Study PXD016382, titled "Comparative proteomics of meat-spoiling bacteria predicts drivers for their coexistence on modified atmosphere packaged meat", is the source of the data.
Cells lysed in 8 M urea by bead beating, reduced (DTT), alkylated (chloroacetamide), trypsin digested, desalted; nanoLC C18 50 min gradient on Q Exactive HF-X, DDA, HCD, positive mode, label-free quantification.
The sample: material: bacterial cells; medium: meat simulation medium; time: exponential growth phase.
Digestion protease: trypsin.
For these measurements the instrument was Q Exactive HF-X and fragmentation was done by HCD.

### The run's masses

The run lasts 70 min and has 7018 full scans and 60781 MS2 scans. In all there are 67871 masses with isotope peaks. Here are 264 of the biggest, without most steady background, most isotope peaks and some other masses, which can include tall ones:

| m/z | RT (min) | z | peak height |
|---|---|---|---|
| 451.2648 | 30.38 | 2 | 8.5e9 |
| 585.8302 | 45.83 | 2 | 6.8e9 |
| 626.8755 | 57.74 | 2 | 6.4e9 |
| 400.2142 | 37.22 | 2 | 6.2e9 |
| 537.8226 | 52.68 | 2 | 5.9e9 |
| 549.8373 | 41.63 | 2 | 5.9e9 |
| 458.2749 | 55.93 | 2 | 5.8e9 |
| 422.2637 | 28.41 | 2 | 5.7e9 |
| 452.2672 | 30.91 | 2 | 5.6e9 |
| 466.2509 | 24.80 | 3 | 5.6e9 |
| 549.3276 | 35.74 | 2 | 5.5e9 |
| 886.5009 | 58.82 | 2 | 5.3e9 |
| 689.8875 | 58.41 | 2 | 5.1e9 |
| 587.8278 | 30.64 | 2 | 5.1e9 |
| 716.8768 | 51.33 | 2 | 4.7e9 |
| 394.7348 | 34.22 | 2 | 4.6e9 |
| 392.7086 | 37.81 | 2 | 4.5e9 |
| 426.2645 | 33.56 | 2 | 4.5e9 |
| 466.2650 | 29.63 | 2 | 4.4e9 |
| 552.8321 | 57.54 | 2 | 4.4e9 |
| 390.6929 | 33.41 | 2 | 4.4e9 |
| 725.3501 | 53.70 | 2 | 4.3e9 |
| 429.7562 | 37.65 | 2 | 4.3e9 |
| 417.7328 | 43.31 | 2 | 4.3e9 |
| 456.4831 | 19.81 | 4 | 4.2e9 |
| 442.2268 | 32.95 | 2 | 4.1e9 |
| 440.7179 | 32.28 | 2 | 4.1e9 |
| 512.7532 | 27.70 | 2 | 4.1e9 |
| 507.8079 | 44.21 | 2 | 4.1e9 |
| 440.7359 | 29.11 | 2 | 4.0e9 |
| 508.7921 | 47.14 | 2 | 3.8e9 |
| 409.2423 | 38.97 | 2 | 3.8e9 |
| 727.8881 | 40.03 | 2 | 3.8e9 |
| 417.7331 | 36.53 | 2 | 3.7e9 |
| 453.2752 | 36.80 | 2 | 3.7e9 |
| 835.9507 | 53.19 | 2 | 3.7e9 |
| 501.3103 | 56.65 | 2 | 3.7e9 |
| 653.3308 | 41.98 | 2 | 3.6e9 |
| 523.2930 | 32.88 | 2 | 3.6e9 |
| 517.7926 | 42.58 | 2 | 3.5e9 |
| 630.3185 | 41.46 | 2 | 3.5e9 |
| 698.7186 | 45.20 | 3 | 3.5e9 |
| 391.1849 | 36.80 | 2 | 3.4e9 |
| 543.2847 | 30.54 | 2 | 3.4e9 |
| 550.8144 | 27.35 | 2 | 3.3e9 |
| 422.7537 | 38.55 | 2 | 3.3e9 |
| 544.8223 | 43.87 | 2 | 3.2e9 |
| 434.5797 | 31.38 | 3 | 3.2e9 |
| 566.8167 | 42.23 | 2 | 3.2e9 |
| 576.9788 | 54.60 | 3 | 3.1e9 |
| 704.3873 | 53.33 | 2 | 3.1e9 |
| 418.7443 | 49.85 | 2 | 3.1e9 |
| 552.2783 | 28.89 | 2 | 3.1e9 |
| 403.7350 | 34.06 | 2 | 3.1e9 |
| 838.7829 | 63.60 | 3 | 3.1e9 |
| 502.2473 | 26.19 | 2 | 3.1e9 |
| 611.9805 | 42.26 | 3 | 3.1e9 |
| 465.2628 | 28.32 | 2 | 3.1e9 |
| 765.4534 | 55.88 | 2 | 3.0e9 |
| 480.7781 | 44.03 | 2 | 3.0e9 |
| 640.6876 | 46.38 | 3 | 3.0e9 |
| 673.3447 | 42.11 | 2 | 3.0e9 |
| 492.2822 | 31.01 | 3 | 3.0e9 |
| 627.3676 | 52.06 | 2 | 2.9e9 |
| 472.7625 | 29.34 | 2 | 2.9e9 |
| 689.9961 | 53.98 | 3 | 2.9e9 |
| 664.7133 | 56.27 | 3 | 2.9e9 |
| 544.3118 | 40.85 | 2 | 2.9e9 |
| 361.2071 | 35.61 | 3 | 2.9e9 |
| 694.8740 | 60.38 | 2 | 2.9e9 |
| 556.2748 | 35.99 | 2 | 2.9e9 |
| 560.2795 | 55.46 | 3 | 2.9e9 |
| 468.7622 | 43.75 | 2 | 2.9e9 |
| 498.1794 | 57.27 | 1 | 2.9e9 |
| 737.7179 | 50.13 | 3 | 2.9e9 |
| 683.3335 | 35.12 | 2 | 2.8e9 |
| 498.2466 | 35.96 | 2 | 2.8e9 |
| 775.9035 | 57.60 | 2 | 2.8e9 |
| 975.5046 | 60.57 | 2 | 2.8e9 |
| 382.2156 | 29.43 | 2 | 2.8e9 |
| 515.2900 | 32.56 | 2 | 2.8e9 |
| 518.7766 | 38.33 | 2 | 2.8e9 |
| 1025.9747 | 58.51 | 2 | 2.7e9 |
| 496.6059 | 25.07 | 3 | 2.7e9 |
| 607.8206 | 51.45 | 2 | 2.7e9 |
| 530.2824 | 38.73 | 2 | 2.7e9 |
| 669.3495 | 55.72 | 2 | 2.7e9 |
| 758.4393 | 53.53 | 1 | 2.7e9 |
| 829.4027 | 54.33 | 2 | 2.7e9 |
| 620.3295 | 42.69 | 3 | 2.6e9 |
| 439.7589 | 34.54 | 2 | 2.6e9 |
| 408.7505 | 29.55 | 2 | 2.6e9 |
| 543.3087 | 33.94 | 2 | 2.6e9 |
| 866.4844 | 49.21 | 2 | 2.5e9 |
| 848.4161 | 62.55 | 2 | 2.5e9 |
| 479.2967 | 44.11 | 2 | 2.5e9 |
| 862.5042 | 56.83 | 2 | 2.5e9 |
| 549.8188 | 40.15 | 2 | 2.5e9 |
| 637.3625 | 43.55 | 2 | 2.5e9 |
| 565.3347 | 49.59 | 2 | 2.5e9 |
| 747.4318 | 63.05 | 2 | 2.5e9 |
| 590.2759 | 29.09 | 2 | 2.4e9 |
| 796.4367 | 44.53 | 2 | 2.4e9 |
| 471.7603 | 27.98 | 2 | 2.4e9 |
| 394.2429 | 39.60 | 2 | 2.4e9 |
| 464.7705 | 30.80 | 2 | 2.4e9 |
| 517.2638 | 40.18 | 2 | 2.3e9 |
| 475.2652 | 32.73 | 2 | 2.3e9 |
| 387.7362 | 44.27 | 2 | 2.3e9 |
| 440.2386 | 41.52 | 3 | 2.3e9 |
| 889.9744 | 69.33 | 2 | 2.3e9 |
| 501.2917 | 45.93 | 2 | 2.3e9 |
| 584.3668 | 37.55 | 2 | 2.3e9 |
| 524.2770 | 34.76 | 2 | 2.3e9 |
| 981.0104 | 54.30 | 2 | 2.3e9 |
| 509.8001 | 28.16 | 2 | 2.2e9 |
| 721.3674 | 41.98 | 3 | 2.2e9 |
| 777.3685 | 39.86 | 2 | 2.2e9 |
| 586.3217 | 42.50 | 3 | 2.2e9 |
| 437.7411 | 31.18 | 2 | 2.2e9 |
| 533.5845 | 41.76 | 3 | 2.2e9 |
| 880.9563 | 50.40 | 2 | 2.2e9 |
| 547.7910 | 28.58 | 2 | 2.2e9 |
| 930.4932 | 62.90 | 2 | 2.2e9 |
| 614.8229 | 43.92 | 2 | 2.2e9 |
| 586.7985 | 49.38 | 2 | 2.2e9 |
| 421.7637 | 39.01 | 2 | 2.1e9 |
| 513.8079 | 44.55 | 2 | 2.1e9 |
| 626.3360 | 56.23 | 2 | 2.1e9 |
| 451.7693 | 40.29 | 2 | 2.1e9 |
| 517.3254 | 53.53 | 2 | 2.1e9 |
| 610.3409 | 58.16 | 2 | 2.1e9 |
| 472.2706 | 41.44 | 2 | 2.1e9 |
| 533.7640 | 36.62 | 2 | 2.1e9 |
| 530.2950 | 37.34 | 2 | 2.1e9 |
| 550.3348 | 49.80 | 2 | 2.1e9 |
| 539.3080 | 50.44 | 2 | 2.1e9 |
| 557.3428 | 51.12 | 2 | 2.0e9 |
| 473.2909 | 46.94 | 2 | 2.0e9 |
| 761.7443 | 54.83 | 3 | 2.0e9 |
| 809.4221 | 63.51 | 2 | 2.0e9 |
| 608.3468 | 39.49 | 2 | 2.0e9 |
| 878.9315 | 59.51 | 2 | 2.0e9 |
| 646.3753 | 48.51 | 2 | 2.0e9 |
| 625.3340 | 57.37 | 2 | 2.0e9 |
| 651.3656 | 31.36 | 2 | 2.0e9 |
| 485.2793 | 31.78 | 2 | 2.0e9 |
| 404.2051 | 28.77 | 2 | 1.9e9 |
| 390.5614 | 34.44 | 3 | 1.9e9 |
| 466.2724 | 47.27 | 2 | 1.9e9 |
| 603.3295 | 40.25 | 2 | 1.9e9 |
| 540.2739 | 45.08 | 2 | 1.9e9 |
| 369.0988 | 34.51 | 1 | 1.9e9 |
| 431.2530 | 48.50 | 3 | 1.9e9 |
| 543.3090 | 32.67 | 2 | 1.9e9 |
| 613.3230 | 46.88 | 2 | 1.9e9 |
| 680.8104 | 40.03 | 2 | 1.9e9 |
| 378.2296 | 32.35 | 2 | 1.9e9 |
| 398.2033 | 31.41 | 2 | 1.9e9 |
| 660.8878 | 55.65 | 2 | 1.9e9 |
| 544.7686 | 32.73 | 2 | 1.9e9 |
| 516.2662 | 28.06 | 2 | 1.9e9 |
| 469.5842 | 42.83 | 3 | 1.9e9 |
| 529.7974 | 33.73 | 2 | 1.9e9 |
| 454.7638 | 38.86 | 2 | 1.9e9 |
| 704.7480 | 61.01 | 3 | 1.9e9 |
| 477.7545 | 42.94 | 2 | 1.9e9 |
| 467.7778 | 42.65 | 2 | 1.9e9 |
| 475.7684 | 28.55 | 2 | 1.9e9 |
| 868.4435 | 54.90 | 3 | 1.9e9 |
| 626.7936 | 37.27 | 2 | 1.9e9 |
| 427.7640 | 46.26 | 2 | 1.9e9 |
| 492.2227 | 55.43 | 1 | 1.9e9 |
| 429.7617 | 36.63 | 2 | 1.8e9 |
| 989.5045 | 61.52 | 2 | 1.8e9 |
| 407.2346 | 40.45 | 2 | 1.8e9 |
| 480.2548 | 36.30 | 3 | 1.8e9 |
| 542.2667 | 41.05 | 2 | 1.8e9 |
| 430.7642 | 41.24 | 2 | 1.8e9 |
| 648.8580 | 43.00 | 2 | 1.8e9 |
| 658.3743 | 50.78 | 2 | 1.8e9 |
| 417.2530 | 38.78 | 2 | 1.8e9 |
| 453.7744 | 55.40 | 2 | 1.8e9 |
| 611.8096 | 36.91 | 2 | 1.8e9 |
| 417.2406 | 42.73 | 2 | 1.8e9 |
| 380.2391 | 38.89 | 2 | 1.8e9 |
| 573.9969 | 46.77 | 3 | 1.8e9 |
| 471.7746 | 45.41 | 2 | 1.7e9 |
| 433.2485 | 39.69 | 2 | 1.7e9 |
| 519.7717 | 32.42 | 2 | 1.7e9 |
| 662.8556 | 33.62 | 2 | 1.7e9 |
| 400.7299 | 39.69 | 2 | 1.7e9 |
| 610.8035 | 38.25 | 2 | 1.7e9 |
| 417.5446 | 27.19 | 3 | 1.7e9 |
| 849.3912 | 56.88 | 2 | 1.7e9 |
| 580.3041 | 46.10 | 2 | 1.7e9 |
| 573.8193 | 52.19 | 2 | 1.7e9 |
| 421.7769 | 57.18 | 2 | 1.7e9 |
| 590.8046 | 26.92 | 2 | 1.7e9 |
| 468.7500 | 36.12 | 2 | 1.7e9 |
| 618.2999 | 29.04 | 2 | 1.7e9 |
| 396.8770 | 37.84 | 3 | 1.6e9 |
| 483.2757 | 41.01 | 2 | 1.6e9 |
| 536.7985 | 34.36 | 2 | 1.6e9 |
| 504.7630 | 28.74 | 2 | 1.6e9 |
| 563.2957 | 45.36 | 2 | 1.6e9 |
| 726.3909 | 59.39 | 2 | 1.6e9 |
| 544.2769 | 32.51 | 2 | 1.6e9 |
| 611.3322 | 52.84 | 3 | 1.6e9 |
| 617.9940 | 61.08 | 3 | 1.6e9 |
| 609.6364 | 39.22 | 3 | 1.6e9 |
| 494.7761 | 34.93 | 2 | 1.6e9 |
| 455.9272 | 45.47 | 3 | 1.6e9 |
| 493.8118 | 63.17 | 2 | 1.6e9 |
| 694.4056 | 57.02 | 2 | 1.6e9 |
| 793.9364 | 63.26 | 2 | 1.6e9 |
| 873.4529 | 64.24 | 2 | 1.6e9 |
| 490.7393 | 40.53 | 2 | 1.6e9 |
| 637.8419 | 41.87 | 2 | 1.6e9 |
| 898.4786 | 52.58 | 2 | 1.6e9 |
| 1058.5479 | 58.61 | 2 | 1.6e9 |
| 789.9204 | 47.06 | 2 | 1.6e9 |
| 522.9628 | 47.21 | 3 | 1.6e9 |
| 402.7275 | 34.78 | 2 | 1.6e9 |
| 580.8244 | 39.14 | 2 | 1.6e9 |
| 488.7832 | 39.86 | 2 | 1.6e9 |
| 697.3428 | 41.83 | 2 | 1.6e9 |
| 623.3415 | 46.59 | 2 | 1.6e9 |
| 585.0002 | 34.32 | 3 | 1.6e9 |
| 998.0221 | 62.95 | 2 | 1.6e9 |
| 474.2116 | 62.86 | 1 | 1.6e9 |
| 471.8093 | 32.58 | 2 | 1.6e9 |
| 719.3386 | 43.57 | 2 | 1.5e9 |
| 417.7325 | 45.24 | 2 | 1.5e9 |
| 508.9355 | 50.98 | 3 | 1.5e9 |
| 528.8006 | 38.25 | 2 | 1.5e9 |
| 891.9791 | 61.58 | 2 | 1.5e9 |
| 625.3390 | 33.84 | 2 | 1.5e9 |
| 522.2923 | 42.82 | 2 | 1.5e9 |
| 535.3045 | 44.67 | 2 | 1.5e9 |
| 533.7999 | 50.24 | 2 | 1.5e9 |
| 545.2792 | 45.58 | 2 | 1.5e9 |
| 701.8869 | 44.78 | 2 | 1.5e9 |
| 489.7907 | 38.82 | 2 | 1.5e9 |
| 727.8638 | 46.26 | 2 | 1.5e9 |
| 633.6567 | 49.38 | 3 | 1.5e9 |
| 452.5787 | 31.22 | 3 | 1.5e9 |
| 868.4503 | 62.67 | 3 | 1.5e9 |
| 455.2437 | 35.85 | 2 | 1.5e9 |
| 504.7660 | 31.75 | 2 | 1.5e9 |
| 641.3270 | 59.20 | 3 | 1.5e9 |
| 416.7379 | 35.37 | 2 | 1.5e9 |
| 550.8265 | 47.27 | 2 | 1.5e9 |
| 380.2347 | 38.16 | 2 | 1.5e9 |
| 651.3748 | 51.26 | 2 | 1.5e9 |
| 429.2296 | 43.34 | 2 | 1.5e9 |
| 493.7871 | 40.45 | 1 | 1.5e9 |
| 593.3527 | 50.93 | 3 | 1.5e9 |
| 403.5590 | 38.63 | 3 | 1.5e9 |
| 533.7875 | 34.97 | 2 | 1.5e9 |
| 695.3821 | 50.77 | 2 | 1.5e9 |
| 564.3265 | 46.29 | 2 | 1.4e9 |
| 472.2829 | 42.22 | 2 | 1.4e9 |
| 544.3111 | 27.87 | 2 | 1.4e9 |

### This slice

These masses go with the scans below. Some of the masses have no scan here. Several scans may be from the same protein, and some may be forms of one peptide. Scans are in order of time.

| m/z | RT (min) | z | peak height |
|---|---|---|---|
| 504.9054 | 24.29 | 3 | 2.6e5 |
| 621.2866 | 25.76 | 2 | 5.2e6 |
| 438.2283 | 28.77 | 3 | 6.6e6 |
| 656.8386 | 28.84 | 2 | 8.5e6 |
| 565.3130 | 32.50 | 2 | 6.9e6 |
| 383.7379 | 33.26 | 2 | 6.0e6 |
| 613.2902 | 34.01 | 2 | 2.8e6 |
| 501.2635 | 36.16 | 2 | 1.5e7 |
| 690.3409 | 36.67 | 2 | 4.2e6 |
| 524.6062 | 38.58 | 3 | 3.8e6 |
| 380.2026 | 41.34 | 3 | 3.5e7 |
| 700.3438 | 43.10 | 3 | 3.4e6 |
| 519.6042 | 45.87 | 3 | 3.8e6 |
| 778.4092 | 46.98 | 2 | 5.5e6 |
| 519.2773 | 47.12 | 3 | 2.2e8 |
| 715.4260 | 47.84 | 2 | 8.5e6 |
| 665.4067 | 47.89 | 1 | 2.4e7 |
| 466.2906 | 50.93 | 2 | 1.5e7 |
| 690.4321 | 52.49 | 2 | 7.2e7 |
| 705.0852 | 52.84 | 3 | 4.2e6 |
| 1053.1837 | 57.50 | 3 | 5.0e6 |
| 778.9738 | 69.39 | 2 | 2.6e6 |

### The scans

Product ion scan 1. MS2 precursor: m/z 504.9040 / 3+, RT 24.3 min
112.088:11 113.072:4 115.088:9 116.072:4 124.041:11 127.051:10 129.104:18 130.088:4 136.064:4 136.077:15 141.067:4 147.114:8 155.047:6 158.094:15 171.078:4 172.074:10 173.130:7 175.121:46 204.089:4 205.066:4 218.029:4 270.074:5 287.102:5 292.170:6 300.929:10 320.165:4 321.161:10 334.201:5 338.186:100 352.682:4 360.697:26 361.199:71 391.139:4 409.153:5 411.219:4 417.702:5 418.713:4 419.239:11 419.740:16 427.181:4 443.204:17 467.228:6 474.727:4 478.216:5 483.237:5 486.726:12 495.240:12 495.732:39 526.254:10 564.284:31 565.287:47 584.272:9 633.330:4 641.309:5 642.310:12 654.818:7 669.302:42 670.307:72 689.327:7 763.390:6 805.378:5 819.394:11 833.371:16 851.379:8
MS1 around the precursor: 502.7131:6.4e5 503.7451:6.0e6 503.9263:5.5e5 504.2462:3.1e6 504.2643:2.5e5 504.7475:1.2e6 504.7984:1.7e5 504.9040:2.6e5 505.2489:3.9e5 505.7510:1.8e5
Fragment annotation: 175.121 = y1, 633.330 = y6, 526.254 = y10(2+), 654.818 = y13(2+), 205.066 = b2, 158.094 = y1-NH3, 141.067 = b2-CH4SO, 112.088 = immonium R-NH3
Suggested sequence: GM[+15.9949]GSIAAM[+15.9949]EAGSKDR, 85% or other, 15%
Protein: IMP dehydrogenase (KII88_04460, A0AB35FYN1)

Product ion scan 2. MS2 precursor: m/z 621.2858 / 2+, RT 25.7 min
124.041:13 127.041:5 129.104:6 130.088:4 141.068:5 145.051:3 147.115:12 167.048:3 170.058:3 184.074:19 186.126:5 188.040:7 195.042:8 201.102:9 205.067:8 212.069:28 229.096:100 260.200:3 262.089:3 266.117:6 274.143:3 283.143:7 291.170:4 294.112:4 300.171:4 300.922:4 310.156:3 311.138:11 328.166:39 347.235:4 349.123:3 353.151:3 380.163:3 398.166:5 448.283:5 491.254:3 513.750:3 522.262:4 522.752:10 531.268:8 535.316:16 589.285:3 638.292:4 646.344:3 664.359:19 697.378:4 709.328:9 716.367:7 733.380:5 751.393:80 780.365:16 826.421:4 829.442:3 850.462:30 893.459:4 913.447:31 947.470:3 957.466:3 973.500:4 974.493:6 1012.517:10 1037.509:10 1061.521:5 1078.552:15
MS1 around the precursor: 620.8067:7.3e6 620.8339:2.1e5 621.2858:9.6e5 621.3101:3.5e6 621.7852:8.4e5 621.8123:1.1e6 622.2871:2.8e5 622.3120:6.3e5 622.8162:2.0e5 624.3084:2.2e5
Fragment annotation: 147.115 = y1, 291.170 = y3, 491.254 = y5, 638.292 = y6, 709.328 = y7, 780.365 = y8, 893.459 = y9, 1037.509 = y11, 205.067 = b2, 262.089 = b3, 349.123 = b4, 129.104 = y1-H2O, 130.088 = y1-NH3, 274.143 = y3-NH3, 311.138 = y6-NH3(2+), 716.367 = y8-CH4SO, 141.068 = b2-CH4SO, 589.285 = precursor-CH4SO(2+)
Suggested sequence: GM[+15.9949]GSIAAM[+15.9949]EAGSK, 90%
Protein: IMP dehydrogenase (KII88_04460, A0AB35FYN1)

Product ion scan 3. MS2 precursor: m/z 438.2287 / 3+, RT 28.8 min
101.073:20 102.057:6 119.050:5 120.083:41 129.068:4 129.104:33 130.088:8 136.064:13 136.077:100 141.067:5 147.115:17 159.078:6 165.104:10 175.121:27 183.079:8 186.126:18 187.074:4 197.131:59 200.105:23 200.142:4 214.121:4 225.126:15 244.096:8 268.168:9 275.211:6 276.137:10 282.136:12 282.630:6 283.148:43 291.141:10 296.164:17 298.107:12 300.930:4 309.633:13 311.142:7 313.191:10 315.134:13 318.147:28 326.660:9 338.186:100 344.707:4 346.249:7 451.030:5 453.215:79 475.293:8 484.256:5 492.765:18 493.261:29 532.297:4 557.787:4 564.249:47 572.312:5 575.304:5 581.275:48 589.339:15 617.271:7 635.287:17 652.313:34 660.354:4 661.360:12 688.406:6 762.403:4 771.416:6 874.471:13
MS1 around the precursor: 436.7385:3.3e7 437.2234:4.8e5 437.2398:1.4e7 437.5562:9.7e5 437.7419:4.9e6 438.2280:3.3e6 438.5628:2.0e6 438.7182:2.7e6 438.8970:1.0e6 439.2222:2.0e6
Fragment annotation: 147.115 = y1, 275.211 = y2, 346.249 = y3, 475.293 = y4, 589.339 = y5, 688.406 = y6, 344.707 = y6(2+), 874.471 = y8, 575.304 = y10(2+), 311.142 = b2, 129.104 = y1-H2O, 130.088 = y1-NH3, 572.312 = y5-NH3, 492.765 = y9-H2O(2+), 493.261 = y9-NH3(2+), 283.148 = a2, 315.134 = int. QGE, 101.073 = immonium Q, 102.057 = immonium E, 120.083 = immonium F, 136.077 = immonium Y
Suggested sequence: YFQGEVNEAKK, 99%
Protein: IMP dehydrogenase (KII88_04460, A0AB35FYN1)

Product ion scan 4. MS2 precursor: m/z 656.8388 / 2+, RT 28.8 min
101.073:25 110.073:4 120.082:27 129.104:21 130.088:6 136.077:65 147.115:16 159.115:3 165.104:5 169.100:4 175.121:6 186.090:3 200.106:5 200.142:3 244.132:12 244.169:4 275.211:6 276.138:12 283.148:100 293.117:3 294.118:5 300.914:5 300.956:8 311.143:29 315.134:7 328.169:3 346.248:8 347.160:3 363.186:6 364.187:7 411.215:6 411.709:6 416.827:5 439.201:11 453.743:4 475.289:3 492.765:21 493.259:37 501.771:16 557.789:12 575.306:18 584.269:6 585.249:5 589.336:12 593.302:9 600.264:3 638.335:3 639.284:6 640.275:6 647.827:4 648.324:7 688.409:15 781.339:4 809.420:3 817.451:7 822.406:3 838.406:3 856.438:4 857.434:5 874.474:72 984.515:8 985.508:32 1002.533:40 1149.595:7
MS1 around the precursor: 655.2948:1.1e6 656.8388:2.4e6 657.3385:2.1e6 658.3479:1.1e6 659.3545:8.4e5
The same neutral mass as scan 3, at another charge and at about the same time. Recurring here: that scan's y1, y2, y3, y4, y5, y6, y8 and y10(2+).
Fragment annotation: 147.115 = y1, 275.211 = y2, 346.248 = y3, 475.289 = y4, 589.336 = y5, 688.409 = y6, 817.451 = y7, 874.474 = y8, 1002.533 = y9, 501.771 = y9(2+), 1149.595 = y10, 575.306 = y10(2+), 311.143 = b2, 439.201 = b3, 129.104 = y1-H2O, 130.088 = y1-NH3, 984.515 = y9-H2O, 985.508 = y9-NH3, 492.765 = y9-H2O(2+), 493.259 = y9-NH3(2+), 283.148 = a2, 647.827 = precursor-H2O(2+), 648.324 = precursor-NH3(2+), 186.090 = int. QG, 200.142 = int. AK, 276.138 = int. FQ, 315.134 = int. QGE, 101.073 = immonium Q, 120.082 = immonium F, 136.077 = immonium Y
Suggested sequence: YFQGEVNEAKK, 99%
Protein: IMP dehydrogenase (KII88_04460, A0AB35FYN1)

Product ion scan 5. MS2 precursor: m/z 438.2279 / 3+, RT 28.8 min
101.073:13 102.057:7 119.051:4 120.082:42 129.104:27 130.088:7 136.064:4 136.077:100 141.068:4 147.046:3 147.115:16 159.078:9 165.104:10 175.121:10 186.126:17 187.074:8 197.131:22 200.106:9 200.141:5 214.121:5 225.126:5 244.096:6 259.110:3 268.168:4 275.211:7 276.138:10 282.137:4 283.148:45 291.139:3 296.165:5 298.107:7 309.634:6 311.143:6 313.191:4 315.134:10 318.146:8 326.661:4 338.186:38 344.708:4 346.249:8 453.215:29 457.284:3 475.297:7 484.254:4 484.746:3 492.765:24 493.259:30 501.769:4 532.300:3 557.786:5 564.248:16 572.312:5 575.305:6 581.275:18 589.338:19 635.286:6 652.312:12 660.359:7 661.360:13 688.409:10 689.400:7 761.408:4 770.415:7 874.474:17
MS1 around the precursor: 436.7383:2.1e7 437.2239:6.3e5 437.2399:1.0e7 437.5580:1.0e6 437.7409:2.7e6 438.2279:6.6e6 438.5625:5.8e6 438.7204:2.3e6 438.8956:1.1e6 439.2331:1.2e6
The same neutral mass as scan 4, in a different charge state and at about the same time. The peaks in common include scan 4's y2, y3, y4, y5, y6, y8, y9(2+) and y10(2+).
Fragment annotation: 147.115 = y1, 275.211 = y2, 346.249 = y3, 475.297 = y4, 589.338 = y5, 688.409 = y6, 344.708 = y6(2+), 874.474 = y8, 501.769 = y9(2+), 575.305 = y10(2+), 311.143 = b2, 129.104 = y1-H2O, 130.088 = y1-NH3, 457.284 = y4-H2O, 572.312 = y5-NH3, 492.765 = y9-H2O(2+), 493.259 = y9-NH3(2+), 283.148 = a2, 159.078 = int. GE-CO, 186.126 = int. VN-CO, 187.074 = int. GE, 200.141 = int. AK, 214.121 = int. VN, 244.096 = int. NE, 276.138 = int. FQ, 315.134 = int. QGE, 101.073 = immonium Q, 102.057 = immonium E, 120.082 = immonium F, 136.077 = immonium Y
Suggested sequence: YFQGEVNEAKK, 99%
Protein: IMP dehydrogenase (KII88_04460, A0AB35FYN1)

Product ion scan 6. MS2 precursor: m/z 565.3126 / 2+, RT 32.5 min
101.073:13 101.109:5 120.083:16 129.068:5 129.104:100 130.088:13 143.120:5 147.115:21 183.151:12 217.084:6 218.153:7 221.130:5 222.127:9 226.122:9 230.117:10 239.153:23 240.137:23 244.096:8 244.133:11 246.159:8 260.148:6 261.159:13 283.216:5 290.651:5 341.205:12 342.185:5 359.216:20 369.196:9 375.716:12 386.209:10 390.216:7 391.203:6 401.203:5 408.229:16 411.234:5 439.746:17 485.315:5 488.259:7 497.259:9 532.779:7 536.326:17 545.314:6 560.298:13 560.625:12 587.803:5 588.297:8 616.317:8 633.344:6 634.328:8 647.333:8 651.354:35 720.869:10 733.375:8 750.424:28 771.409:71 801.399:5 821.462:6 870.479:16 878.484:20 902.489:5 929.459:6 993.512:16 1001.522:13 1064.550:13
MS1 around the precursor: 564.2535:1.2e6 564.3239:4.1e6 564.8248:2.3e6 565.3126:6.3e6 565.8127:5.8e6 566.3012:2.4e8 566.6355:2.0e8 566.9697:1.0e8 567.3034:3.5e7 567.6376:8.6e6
Fragment annotation: 246.159 = y2, 545.314 = y5, 771.409 = y7, 386.209 = y7(2+), 870.479 = y8, 1001.522 = y9, 260.148 = b2, 359.216 = b3, 341.205 = b3-H2O, 342.185 = b3-NH3, 101.109 = a1
Suggested sequence: KMVPEGIEAR, 99%
Protein: IMP dehydrogenase (KII88_04460, A0AB35FYN1)
Probably mixed in: QKFTQADGAVDKFNK, charge 3, m/z 566.30; its peaks: 147.115 = y1, 261.159 = y2, 408.229 = y3, 536.326 = y4, 633.344 = b5, 651.354 = y5, 750.424 = y6, 821.462 = y7, 878.484 = y8, 993.512 = y9, 1064.550 = y10

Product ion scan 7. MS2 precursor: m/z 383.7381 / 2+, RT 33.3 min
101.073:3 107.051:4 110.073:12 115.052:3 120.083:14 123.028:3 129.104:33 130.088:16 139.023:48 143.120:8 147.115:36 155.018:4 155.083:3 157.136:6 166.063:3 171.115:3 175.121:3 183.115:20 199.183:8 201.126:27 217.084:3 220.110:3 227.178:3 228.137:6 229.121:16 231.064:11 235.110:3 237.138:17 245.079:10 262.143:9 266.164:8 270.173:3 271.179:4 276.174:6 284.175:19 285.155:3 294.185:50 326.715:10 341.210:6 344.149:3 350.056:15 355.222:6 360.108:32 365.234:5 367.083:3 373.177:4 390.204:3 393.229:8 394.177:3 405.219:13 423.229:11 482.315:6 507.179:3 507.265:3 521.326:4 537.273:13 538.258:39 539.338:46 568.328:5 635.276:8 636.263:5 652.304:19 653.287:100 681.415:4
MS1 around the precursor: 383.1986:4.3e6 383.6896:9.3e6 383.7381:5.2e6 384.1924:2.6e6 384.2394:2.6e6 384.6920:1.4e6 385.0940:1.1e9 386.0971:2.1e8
Fragment annotation: 147.115 = y1, 284.175 = y2, 482.315 = y4, 539.338 = y5, 270.173 = y5(2+), 326.715 = y6(2+), 355.222 = y7(2+), 115.052 = b2, 228.137 = b3, 129.104 = y1-H2O, 130.088 = y1-NH3, 266.164 = y2-H2O, 365.234 = y3-H2O, 393.229 = int. GVVH, 110.073 = immonium H
Suggested sequence: GGLGVVHK, 99%
Protein: IMP dehydrogenase (KII88_04460, A0AB35FYN1)

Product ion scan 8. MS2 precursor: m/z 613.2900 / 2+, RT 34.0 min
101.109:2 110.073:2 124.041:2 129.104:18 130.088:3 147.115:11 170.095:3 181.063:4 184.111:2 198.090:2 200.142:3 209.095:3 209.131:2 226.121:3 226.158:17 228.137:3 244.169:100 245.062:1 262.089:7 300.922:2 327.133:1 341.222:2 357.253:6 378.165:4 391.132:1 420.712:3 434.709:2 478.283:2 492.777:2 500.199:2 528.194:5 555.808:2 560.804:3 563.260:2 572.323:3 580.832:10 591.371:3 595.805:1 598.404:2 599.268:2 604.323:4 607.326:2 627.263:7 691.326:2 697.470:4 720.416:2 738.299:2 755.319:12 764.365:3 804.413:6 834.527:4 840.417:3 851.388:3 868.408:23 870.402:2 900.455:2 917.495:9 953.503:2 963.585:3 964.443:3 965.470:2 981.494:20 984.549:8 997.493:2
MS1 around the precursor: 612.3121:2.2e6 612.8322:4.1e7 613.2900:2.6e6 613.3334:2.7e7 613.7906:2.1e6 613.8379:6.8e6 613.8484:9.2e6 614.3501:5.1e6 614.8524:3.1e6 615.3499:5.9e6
Relative to scan 2, the neutral mass is about 15.99 Da lighter. The peaks in common include scan 2's b3 and y1. Moved by the same mass: that scan's y8 to 764.365.
Fragment annotation: 147.115 = y1, 764.365 = y8, 262.089 = b3, 130.088 = y1-NH3, 101.109 = immonium K
Suggested sequence: GM[+15.9949]GSIAAMEAGSK, 85% or other, 15%
Protein: IMP dehydrogenase (KII88_04460, A0AB35FYN1)

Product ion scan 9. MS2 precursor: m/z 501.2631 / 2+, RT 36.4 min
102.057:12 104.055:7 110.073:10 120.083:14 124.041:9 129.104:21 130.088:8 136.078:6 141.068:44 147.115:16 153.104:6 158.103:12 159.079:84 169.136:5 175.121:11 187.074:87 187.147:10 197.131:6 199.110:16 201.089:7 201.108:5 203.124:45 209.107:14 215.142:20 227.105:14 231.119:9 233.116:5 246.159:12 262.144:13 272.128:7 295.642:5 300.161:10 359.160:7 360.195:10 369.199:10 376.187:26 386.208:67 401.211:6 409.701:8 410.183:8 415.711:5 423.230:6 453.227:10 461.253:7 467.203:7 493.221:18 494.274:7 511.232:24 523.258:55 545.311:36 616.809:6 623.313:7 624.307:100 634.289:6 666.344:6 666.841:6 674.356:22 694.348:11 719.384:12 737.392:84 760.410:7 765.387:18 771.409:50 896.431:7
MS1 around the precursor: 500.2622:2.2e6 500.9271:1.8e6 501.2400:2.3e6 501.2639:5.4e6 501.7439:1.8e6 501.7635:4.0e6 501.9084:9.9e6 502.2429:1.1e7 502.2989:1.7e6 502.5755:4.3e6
Relative to scan 6, this peptide measures about 128.10 Da lighter. Shared peaks include that scan's y2, y5, y7 and y7(2+). Shifted by that mass: scan 6's b3 to 231.119 (b2 here).
Fragment annotation: 175.121 = y1, 246.159 = y2, 545.311 = y5, 674.356 = y6, 771.409 = y7, 386.208 = y7(2+), 231.119 = b2, 203.124 = a2, 300.161 = int. EGI, 102.057 = immonium E, 104.055 = immonium M
Suggested sequence: MVPEGIEAR, 98%
Protein: IMP dehydrogenase (KII88_04460, A0AB35FYN1)
Probably mixed in: HASNTPMAAEAFEK, charge 3, m/z 501.91; its peaks: 147.115 = y1, 209.107 = b2, 410.183 = b4, 423.230 = y3, 511.232 = b5, 623.313 = y5, 694.348 = y6, 765.387 = y7, 896.431 = y8

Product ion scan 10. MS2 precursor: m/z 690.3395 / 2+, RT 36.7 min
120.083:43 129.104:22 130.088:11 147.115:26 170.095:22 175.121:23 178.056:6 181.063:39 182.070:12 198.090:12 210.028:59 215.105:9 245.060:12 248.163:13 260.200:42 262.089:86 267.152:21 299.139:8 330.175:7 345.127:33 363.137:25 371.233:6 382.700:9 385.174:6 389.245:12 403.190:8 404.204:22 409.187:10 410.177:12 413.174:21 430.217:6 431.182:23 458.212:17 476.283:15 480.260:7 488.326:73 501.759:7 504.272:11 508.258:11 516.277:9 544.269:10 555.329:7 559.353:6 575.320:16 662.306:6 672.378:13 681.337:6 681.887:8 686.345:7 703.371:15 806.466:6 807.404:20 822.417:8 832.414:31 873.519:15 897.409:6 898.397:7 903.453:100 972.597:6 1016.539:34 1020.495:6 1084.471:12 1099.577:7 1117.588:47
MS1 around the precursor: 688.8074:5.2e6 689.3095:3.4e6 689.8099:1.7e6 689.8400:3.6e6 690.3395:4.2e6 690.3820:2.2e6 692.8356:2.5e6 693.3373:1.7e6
Fragment annotation: 147.115 = y1, 260.200 = y2, 389.245 = y3, 504.272 = y4, 703.371 = y6, 832.414 = y7, 903.453 = y8, 1016.539 = y9, 1117.588 = y10, 262.089 = b2, 363.137 = b3, 129.104 = y1-H2O, 130.088 = y1-NH3, 371.233 = y3-H2O, 686.345 = y6-NH3, 1099.577 = y10-H2O, 198.090 = b2-CH4SO, 245.060 = b2-NH3, 299.139 = b3-CH4SO, 345.127 = b3-H2O, 458.212 = b4-H2O
Suggested sequence: NM[+15.9949]TIAEQADEIK selected as M+1, 99%
Protein: IMP dehydrogenase (KII88_04460, A0AB35FYN1)

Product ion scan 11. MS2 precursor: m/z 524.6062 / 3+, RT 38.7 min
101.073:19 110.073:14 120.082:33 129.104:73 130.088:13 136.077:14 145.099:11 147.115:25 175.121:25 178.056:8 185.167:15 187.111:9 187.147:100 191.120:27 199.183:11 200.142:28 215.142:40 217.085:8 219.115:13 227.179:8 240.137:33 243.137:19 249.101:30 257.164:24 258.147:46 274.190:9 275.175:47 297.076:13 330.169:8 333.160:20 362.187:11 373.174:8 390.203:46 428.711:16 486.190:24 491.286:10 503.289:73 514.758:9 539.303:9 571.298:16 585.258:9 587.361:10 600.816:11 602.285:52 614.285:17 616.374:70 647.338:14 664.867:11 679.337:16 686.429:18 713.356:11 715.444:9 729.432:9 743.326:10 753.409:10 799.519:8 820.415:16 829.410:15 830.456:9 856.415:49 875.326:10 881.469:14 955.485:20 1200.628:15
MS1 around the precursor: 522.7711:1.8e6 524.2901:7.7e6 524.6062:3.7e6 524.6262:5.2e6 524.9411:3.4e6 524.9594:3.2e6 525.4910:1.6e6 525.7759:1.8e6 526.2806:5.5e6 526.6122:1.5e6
Fragment annotation: 175.121 = y1, 274.190 = y2, 753.409 = y6, 881.469 = y7, 514.758 = y8(2+), 571.298 = y9(2+), 679.337 = y11(2+), 215.142 = b2, 257.164 = y2-NH3, 539.303 = y9-CH4SO(2+), 647.338 = y11-CH4SO(2+), 187.147 = a2, 101.073 = immonium Q, 110.073 = immonium H
Suggested sequence: TITDLM[+15.9949]QDNHIVR, 99%
Protein: IMP dehydrogenase (KII88_04460, A0AB35FYN1)
Probably mixed in: IEKPDTGDVLIDQK, charge 3, m/z 524.29; its peaks: 147.115 = y1, 243.137 = b2, 275.175 = y2, 390.203 = y3, 503.289 = y4, 616.374 = y5, 715.444 = y6, 856.415 = b8, 955.485 = b9, 1200.628 = y11

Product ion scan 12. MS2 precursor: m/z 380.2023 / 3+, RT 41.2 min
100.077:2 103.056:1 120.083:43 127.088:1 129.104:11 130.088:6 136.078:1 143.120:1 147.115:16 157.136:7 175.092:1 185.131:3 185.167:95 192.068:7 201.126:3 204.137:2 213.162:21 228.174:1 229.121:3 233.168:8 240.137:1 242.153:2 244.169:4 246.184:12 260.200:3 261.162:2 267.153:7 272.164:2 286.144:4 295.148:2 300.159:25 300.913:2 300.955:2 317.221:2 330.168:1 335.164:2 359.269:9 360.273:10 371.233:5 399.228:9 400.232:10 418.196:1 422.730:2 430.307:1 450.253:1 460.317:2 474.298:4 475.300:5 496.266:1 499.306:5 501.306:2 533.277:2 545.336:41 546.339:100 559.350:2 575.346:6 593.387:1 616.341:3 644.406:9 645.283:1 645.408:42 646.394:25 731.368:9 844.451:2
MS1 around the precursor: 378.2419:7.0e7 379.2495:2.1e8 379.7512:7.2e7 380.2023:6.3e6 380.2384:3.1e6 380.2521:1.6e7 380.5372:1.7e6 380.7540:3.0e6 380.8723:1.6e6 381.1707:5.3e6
Fragment annotation: 147.115 = y1, 244.169 = y2, 501.306 = y4, 616.341 = y5, 731.368 = y6, 844.451 = y7, 422.730 = y7(2+), 496.266 = y8(2+), 295.148 = b2, 129.104 = y1-H2O, 130.088 = y1-NH3, 242.153 = y4-H2O(2+), 300.159 = y5-NH3(2+), 267.153 = a2, 120.083 = immonium F
Suggested sequence: FFLDDEKPK, 99%
Protein: IMP dehydrogenase (KII88_04460, A0AB35FYN1)
Probably mixed in: LVADLVK, charge 2, m/z 379.25; its peaks: 213.162 = b2, 246.184 = y2, 359.269 = y3, 399.228 = b4, 474.298 = y4, 545.336 = y5, 644.406 = y6

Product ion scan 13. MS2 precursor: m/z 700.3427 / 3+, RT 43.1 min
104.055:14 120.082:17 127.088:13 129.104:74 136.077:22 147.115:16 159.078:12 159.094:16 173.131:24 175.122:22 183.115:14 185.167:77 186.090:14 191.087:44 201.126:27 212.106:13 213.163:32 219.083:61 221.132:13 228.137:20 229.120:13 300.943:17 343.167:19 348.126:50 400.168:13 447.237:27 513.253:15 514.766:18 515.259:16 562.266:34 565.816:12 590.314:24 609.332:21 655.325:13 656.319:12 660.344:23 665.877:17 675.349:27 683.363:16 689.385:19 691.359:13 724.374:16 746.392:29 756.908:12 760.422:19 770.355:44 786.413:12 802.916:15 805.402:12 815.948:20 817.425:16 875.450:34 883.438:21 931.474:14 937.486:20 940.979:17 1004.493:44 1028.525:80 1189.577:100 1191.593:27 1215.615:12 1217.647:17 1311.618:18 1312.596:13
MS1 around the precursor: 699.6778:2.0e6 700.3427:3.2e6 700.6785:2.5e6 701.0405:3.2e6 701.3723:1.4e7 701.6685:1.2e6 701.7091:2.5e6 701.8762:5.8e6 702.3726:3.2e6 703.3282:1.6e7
Fragment annotation: 175.122 = y1, 447.237 = y4, 562.266 = y5, 675.349 = y6, 746.392 = y7, 817.425 = y8, 931.474 = y9, 1028.525 = y10, 514.766 = y10(2+), 1191.593 = y11, 660.344 = y12(2+), 802.916 = y15(2+), 940.979 = y17(2+), 219.083 = b2, 348.126 = b3, 191.087 = a2, 104.055 = immonium M, 120.082 = immonium F, 136.077 = immonium Y
Suggested sequence: M[+15.9949]AEFDAVKYPNAAIDSQGR, 99%
Protein: IMP dehydrogenase (KII88_04460, A0AB35FYN1)

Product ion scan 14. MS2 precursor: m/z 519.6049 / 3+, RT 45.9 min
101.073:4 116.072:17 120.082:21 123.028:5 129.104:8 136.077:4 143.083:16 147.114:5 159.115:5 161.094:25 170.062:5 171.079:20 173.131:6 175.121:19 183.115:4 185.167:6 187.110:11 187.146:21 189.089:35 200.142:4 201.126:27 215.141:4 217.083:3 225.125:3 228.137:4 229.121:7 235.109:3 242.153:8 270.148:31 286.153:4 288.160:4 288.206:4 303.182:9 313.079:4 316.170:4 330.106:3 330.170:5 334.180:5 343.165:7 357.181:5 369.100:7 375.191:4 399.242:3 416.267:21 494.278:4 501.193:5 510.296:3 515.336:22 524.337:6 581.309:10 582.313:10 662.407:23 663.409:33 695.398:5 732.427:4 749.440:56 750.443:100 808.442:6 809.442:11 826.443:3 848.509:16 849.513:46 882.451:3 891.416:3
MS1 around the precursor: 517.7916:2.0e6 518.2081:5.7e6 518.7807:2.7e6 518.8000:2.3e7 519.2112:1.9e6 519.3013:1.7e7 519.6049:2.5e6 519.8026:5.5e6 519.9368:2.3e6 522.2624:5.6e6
Fragment annotation: none
Suggested sequence: no confident match

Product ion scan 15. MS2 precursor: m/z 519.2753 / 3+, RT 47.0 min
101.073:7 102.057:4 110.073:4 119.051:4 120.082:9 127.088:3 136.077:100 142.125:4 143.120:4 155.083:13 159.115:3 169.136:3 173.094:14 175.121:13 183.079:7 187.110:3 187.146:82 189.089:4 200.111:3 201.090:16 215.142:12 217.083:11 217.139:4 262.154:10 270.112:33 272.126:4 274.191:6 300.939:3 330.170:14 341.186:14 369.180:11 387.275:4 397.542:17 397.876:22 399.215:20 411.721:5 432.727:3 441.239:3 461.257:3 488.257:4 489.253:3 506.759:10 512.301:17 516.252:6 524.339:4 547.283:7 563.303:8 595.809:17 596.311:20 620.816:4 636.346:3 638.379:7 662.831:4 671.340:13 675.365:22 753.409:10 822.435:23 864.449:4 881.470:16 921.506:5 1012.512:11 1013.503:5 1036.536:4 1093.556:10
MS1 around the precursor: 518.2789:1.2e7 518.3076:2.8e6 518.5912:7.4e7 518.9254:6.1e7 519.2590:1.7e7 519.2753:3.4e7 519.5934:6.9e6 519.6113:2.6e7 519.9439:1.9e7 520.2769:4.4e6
Compared with scan 11, the neutral mass is about 15.99 Da lighter. The peaks in common include that scan's b2, y1, y2, y6 and y7. Moved by the same mass, divided by the ion's charge: scan 11's y8(2+) to 506.759, y9(2+) to 563.303, y11(2+) to 671.340.
Fragment annotation: 175.121 = y1, 274.191 = y2, 387.275 = y3, 524.339 = y4, 638.379 = y5, 753.409 = y6, 881.470 = y7, 441.239 = y7(2+), 1012.512 = y8, 506.759 = y8(2+), 563.303 = y9(2+), 620.816 = y10(2+), 671.340 = y11(2+), 215.142 = b2, 864.449 = y7-NH3, 432.727 = y7-NH3(2+), 662.831 = y11-NH3(2+), 187.146 = a2, 330.170 = int. ITD, 101.073 = immonium Q, 110.073 = immonium H
Suggested sequence: TITDLMQDNHIVR, 99%
Protein: IMP dehydrogenase (KII88_04460, A0AB35FYN1)

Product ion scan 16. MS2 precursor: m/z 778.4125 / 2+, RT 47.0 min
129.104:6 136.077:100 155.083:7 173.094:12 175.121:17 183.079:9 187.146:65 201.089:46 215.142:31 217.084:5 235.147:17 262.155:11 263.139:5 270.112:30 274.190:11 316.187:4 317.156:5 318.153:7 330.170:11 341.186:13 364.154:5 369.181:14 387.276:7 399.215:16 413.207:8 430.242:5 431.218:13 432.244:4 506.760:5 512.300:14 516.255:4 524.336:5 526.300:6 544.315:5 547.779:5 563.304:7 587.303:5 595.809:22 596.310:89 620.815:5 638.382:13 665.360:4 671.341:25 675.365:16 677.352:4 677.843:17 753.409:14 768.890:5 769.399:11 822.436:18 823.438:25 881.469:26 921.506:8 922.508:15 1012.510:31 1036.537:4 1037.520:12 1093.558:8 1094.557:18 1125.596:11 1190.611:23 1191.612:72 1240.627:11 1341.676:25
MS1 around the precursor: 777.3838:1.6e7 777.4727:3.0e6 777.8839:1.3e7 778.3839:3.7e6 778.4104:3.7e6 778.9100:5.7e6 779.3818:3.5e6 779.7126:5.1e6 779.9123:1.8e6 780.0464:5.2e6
The same neutral mass as scan 15, at another charge and at about the same time. Recurring here: scan 15's y5, y6, y7, y8, y8(2+), y9(2+), y10(2+) and y11(2+).
Fragment annotation: 175.121 = y1, 274.190 = y2, 387.276 = y3, 524.336 = y4, 638.382 = y5, 753.409 = y6, 881.469 = y7, 1012.510 = y8, 506.760 = y8(2+), 1125.596 = y9, 563.304 = y9(2+), 1240.627 = y10, 620.815 = y10(2+), 1341.676 = y11, 671.341 = y11(2+), 215.142 = b2, 316.187 = b3, 431.218 = b4, 413.207 = b4-H2O, 187.146 = a2, 769.399 = precursor-H2O(2+), 330.170 = int. ITD
Suggested sequence: TITDLMQDNHIVR, 99%
Protein: IMP dehydrogenase (KII88_04460, A0AB35FYN1)

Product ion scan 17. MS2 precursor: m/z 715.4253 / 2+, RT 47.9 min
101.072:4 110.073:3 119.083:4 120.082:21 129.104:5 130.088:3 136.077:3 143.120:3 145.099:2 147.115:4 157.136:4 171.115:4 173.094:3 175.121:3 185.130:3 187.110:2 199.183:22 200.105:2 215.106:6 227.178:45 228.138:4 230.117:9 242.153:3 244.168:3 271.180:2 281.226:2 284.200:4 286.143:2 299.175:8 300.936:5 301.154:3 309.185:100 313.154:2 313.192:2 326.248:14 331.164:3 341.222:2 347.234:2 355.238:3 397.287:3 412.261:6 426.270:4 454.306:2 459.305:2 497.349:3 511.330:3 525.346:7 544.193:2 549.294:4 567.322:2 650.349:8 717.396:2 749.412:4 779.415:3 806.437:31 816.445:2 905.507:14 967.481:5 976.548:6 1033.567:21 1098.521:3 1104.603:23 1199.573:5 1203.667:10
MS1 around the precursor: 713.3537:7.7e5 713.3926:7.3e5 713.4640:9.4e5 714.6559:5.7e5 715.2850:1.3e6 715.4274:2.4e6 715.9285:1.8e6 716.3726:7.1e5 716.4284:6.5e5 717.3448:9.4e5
Fragment annotation: 147.115 = y1, 347.234 = y3, 549.294 = y5, 650.349 = y6, 749.412 = y7, 806.437 = y8, 905.507 = y9, 976.548 = y10, 1033.567 = y11, 1104.603 = y12, 1203.667 = y13, 227.178 = b2, 326.248 = b3, 397.287 = b4, 454.306 = b5, 525.346 = b6, 129.104 = y1-H2O, 130.088 = y1-NH3, 199.183 = a2, 497.349 = a6, 143.120 = int. VA-CO, 171.115 = int. VA, 200.105 = int. AGA, 228.138 = int. VAG, 284.200 = int. LVA, 299.175 = int. VAGA, 341.222 = int. LVAG
Suggested sequence: LLVAGAVGVTSDTVK, 99%
Protein: IMP dehydrogenase (KII88_04460, A0AB35FYN1)
Probably mixed in: TQTMGMSEQIFR, charge 2, m/z 714.84; its peaks: 175.121 = y1, 230.117 = b2, 331.164 = b3, 779.415 = y6, 967.481 = y8, 1098.521 = y9, 1199.573 = y10

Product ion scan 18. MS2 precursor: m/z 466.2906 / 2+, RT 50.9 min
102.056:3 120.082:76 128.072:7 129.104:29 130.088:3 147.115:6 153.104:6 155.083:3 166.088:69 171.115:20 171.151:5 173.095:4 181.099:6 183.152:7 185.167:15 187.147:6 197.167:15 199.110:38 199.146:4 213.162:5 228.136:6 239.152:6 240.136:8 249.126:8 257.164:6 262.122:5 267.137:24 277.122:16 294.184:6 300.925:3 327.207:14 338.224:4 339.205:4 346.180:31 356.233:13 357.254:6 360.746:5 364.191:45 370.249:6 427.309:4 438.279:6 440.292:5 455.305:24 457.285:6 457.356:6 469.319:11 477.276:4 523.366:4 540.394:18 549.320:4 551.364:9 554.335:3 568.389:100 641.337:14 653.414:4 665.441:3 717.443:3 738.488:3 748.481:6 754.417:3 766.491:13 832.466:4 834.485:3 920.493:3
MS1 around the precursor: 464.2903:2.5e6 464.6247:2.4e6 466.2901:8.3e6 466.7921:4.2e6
Fragment annotation: 166.088 = y1, 267.137 = y2, 364.191 = y3, 477.276 = y4, 257.164 = b2, 356.233 = b3, 455.305 = b4, 568.389 = b5, 665.441 = b6, 766.491 = b7, 249.126 = y2-H2O, 346.180 = y3-H2O, 239.152 = b2-H2O, 240.136 = b2-NH3, 338.224 = b3-H2O, 339.205 = b3-NH3, 438.279 = b4-NH3, 551.364 = b5-NH3, 748.481 = b7-H2O, 427.309 = a4, 540.394 = a5, 457.285 = precursor-H2O(2+), 171.115 = int. PT-CO, 171.151 = int. VV-CO, 181.099 = int. PT-H2O, 185.167 = int. VI-CO, 199.110 = int. PT, 199.146 = int. VV, 213.162 = int. VI, 228.136 = int. QV, 327.207 = int. QVV, 440.292 = int. QVVI, 120.082 = immonium F
Suggested sequence: KQVVIPTF, 99%
Protein: IMP dehydrogenase (KII88_04460, A0AB35FYN1)

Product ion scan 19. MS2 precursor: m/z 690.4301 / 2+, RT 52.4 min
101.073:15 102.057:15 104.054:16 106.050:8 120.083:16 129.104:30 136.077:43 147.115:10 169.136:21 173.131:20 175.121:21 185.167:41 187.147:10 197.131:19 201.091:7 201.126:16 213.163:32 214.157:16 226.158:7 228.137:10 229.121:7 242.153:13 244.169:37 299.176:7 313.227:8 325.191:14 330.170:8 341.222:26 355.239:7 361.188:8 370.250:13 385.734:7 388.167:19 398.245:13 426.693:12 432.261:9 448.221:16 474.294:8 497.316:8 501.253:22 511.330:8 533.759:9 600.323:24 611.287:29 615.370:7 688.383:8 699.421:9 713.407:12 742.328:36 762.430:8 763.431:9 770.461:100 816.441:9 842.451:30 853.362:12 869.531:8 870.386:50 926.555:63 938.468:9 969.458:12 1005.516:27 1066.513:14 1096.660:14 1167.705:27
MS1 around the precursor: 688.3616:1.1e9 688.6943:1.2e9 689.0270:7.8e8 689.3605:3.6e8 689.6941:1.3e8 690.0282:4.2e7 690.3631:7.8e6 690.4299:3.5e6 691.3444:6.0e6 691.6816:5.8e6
Fragment annotation: 175.121 = y1, 432.261 = y4, 770.461 = y7, 385.734 = y7(2+), 869.531 = y8, 926.555 = y9, 1096.660 = y11, 1167.705 = y12, 213.163 = b2, 341.222 = b4, 511.330 = b6, 185.167 = a2, 313.227 = a4, 228.137 = int. VAG, 242.153 = int. AGI, 299.176 = int. AGIG, 325.191 = int. VPQ, 101.073 = immonium Q
Suggested sequence: IVAGIGVPQISAVR, 99%
Protein: IMP dehydrogenase (KII88_04460, A0AB35FYN1)

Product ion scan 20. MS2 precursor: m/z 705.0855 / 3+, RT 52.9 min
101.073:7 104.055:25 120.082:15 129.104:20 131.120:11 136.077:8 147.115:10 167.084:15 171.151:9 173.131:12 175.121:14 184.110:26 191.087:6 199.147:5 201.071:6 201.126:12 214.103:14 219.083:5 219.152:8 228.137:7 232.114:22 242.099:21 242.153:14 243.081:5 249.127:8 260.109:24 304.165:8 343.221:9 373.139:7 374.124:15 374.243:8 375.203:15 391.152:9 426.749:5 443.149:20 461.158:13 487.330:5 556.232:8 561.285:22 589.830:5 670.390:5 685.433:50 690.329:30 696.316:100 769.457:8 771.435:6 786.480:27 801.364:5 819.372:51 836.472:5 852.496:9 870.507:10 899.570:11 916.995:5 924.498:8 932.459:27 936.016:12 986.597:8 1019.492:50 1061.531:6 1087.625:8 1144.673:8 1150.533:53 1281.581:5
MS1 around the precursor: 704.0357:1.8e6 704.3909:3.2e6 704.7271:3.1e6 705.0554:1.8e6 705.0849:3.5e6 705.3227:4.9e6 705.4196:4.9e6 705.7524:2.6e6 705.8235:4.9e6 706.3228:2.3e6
Fragment annotation: 147.115 = y1, 374.243 = y3, 487.330 = y4, 685.433 = y6, 343.221 = y6(2+), 786.480 = y7, 899.570 = y8, 986.597 = y9, 1144.673 = y11, 199.147 = b2, 670.390 = b6, 769.457 = b7, 870.507 = b8, 129.104 = y1-H2O, 852.496 = b8-H2O, 426.749 = b8-H2O(2+), 171.151 = a2
Suggested sequence: VVKVDEVTVGTSLTPTLNLK, 99%
Protein: IMP dehydrogenase (KII88_04460, A0AB35FYN1)

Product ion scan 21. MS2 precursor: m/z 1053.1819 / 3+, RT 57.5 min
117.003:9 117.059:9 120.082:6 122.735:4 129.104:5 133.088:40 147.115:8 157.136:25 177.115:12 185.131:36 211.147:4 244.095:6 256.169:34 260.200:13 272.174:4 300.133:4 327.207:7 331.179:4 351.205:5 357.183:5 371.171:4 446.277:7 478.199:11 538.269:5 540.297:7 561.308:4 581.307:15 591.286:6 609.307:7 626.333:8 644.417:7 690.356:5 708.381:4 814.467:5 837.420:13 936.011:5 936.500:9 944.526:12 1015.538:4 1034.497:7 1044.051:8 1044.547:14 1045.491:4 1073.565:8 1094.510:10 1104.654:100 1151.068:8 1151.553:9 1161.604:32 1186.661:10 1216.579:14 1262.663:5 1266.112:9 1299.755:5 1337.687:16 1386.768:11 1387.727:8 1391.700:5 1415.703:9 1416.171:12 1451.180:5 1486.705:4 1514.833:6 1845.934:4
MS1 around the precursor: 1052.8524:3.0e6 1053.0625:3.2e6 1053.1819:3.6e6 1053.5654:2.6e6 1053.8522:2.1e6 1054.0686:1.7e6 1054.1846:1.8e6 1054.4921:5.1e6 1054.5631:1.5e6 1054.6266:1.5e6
Fragment annotation: 147.115 = y1, 446.277 = y4, 561.308 = y5, 690.356 = y6, 837.420 = y7, 1161.604 = y11, 581.307 = y11(2+), 1262.663 = y12, 1094.510 = y21(2+), 1216.579 = y23(2+), 1266.112 = y24(2+), 1451.180 = y29(2+), 1486.705 = y30(2+), 185.131 = b2, 256.169 = b3, 327.207 = b4, 626.333 = b8, 1391.700 = b15, 129.104 = y1-H2O, 538.269 = b7-NH3, 609.307 = b8-NH3, 708.381 = b9-NH3, 157.136 = a2, 300.133 = int. AGGN, 120.082 = immonium F
Suggested sequence: ALAAGGNAVMLGSMFSGTEETPGAVFEDNGKK selected as M+1, 85% or other, 15%
Protein: IMP dehydrogenase (KII88_04460, A0AB35FYN1)

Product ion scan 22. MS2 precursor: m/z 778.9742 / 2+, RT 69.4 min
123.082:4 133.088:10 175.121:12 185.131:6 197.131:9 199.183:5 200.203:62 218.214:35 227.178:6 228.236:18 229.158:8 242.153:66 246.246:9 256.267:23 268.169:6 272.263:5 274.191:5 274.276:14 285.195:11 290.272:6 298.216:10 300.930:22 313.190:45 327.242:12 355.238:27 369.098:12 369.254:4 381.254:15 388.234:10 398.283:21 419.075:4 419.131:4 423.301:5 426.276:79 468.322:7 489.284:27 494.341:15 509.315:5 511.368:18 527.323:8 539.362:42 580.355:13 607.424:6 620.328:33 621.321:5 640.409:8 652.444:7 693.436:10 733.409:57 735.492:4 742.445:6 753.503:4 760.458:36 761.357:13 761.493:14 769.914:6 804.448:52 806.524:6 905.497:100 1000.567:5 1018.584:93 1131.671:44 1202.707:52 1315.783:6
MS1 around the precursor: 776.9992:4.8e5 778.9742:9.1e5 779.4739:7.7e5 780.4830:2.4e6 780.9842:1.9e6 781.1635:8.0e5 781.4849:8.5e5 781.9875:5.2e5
Fragment annotation: 175.121 = y1, 274.191 = y2, 388.234 = y3, 489.284 = y4, 620.328 = y5, 733.409 = y6, 804.448 = y7, 905.497 = y8, 1018.584 = y9, 1131.671 = y10, 1202.707 = y11, 1315.783 = y12, 242.153 = b3, 355.238 = b4, 426.276 = b5, 539.362 = b6, 652.444 = b7, 753.503 = b8, 1000.567 = y9-H2O, 735.492 = b8-H2O, 806.524 = b9-H2O, 327.242 = a4, 398.283 = a5, 511.368 = a6, 185.131 = int. AL, 199.183 = int. LI-CO, 227.178 = int. LI, 298.216 = int. ALI, 369.254 = int. ALIA
Suggested sequence: GALIAILTAIMTNVR, 99%
Protein: IMP dehydrogenase (KII88_04460, A0AB35FYN1)

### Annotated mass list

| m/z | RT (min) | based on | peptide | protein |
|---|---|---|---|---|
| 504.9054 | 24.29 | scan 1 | GM[+15.9949]GSIAAM[+15.9949]EAGSKDR | IMP dehydrogenase (A0AB35FYN1) |
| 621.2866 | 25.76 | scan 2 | GM[+15.9949]GSIAAM[+15.9949]EAGSK | IMP dehydrogenase (A0AB35FYN1) |
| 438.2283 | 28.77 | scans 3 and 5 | YFQGEVNEAKK | IMP dehydrogenase (A0AB35FYN1) |
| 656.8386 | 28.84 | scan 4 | YFQGEVNEAKK | IMP dehydrogenase (A0AB35FYN1) |
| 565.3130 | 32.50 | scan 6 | KMVPEGIEAR | IMP dehydrogenase (A0AB35FYN1) |
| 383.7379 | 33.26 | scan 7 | GGLGVVHK | IMP dehydrogenase (A0AB35FYN1) |
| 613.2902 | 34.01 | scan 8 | GM[+15.9949]GSIAAMEAGSK | IMP dehydrogenase (A0AB35FYN1) |
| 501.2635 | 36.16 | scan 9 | MVPEGIEAR | IMP dehydrogenase (A0AB35FYN1) |
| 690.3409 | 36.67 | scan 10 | NM[+15.9949]TIAEQADEIK selected as M+1 | IMP dehydrogenase (A0AB35FYN1) |
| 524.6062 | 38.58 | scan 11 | TITDLM[+15.9949]QDNHIVR | IMP dehydrogenase (A0AB35FYN1) |
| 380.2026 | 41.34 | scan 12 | FFLDDEKPK | IMP dehydrogenase (A0AB35FYN1) |
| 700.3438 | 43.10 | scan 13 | M[+15.9949]AEFDAVKYPNAAIDSQGR | IMP dehydrogenase (A0AB35FYN1) |
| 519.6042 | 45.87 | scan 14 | unlabelled | - |
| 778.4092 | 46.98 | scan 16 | TITDLMQDNHIVR | IMP dehydrogenase (A0AB35FYN1) |
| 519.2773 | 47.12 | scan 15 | TITDLMQDNHIVR | IMP dehydrogenase (A0AB35FYN1) |
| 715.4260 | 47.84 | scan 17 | LLVAGAVGVTSDTVK | IMP dehydrogenase (A0AB35FYN1) |
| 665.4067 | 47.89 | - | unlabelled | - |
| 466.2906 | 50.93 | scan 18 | KQVVIPTF | IMP dehydrogenase (A0AB35FYN1) |
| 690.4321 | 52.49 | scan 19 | IVAGIGVPQISAVR | IMP dehydrogenase (A0AB35FYN1) |
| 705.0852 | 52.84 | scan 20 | VVKVDEVTVGTSLTPTLNLK | IMP dehydrogenase (A0AB35FYN1) |
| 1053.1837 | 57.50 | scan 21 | ALAAGGNAVMLGSMFSGTEETPGAVFEDNGKK selected as M+1 | IMP dehydrogenase (A0AB35FYN1) |
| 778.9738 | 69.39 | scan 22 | GALIAILTAIMTNVR | IMP dehydrogenase (A0AB35FYN1) |

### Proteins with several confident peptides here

- Scans 1, 2, 3, 4, 5, 6, 7, 8, 9, 10, 11, 12, 13, 15, 16, 17, 18, 19, 20, 21 and 22: 16 peptides of IMP dehydrogenase (KII88_04460, A0AB35FYN1). These scans cover residues 4-12, 38-57, 81-100, 104-137, 214-227, 255-286, 292-326, 331-345, 355-367 and 383-390 of its 390 residues.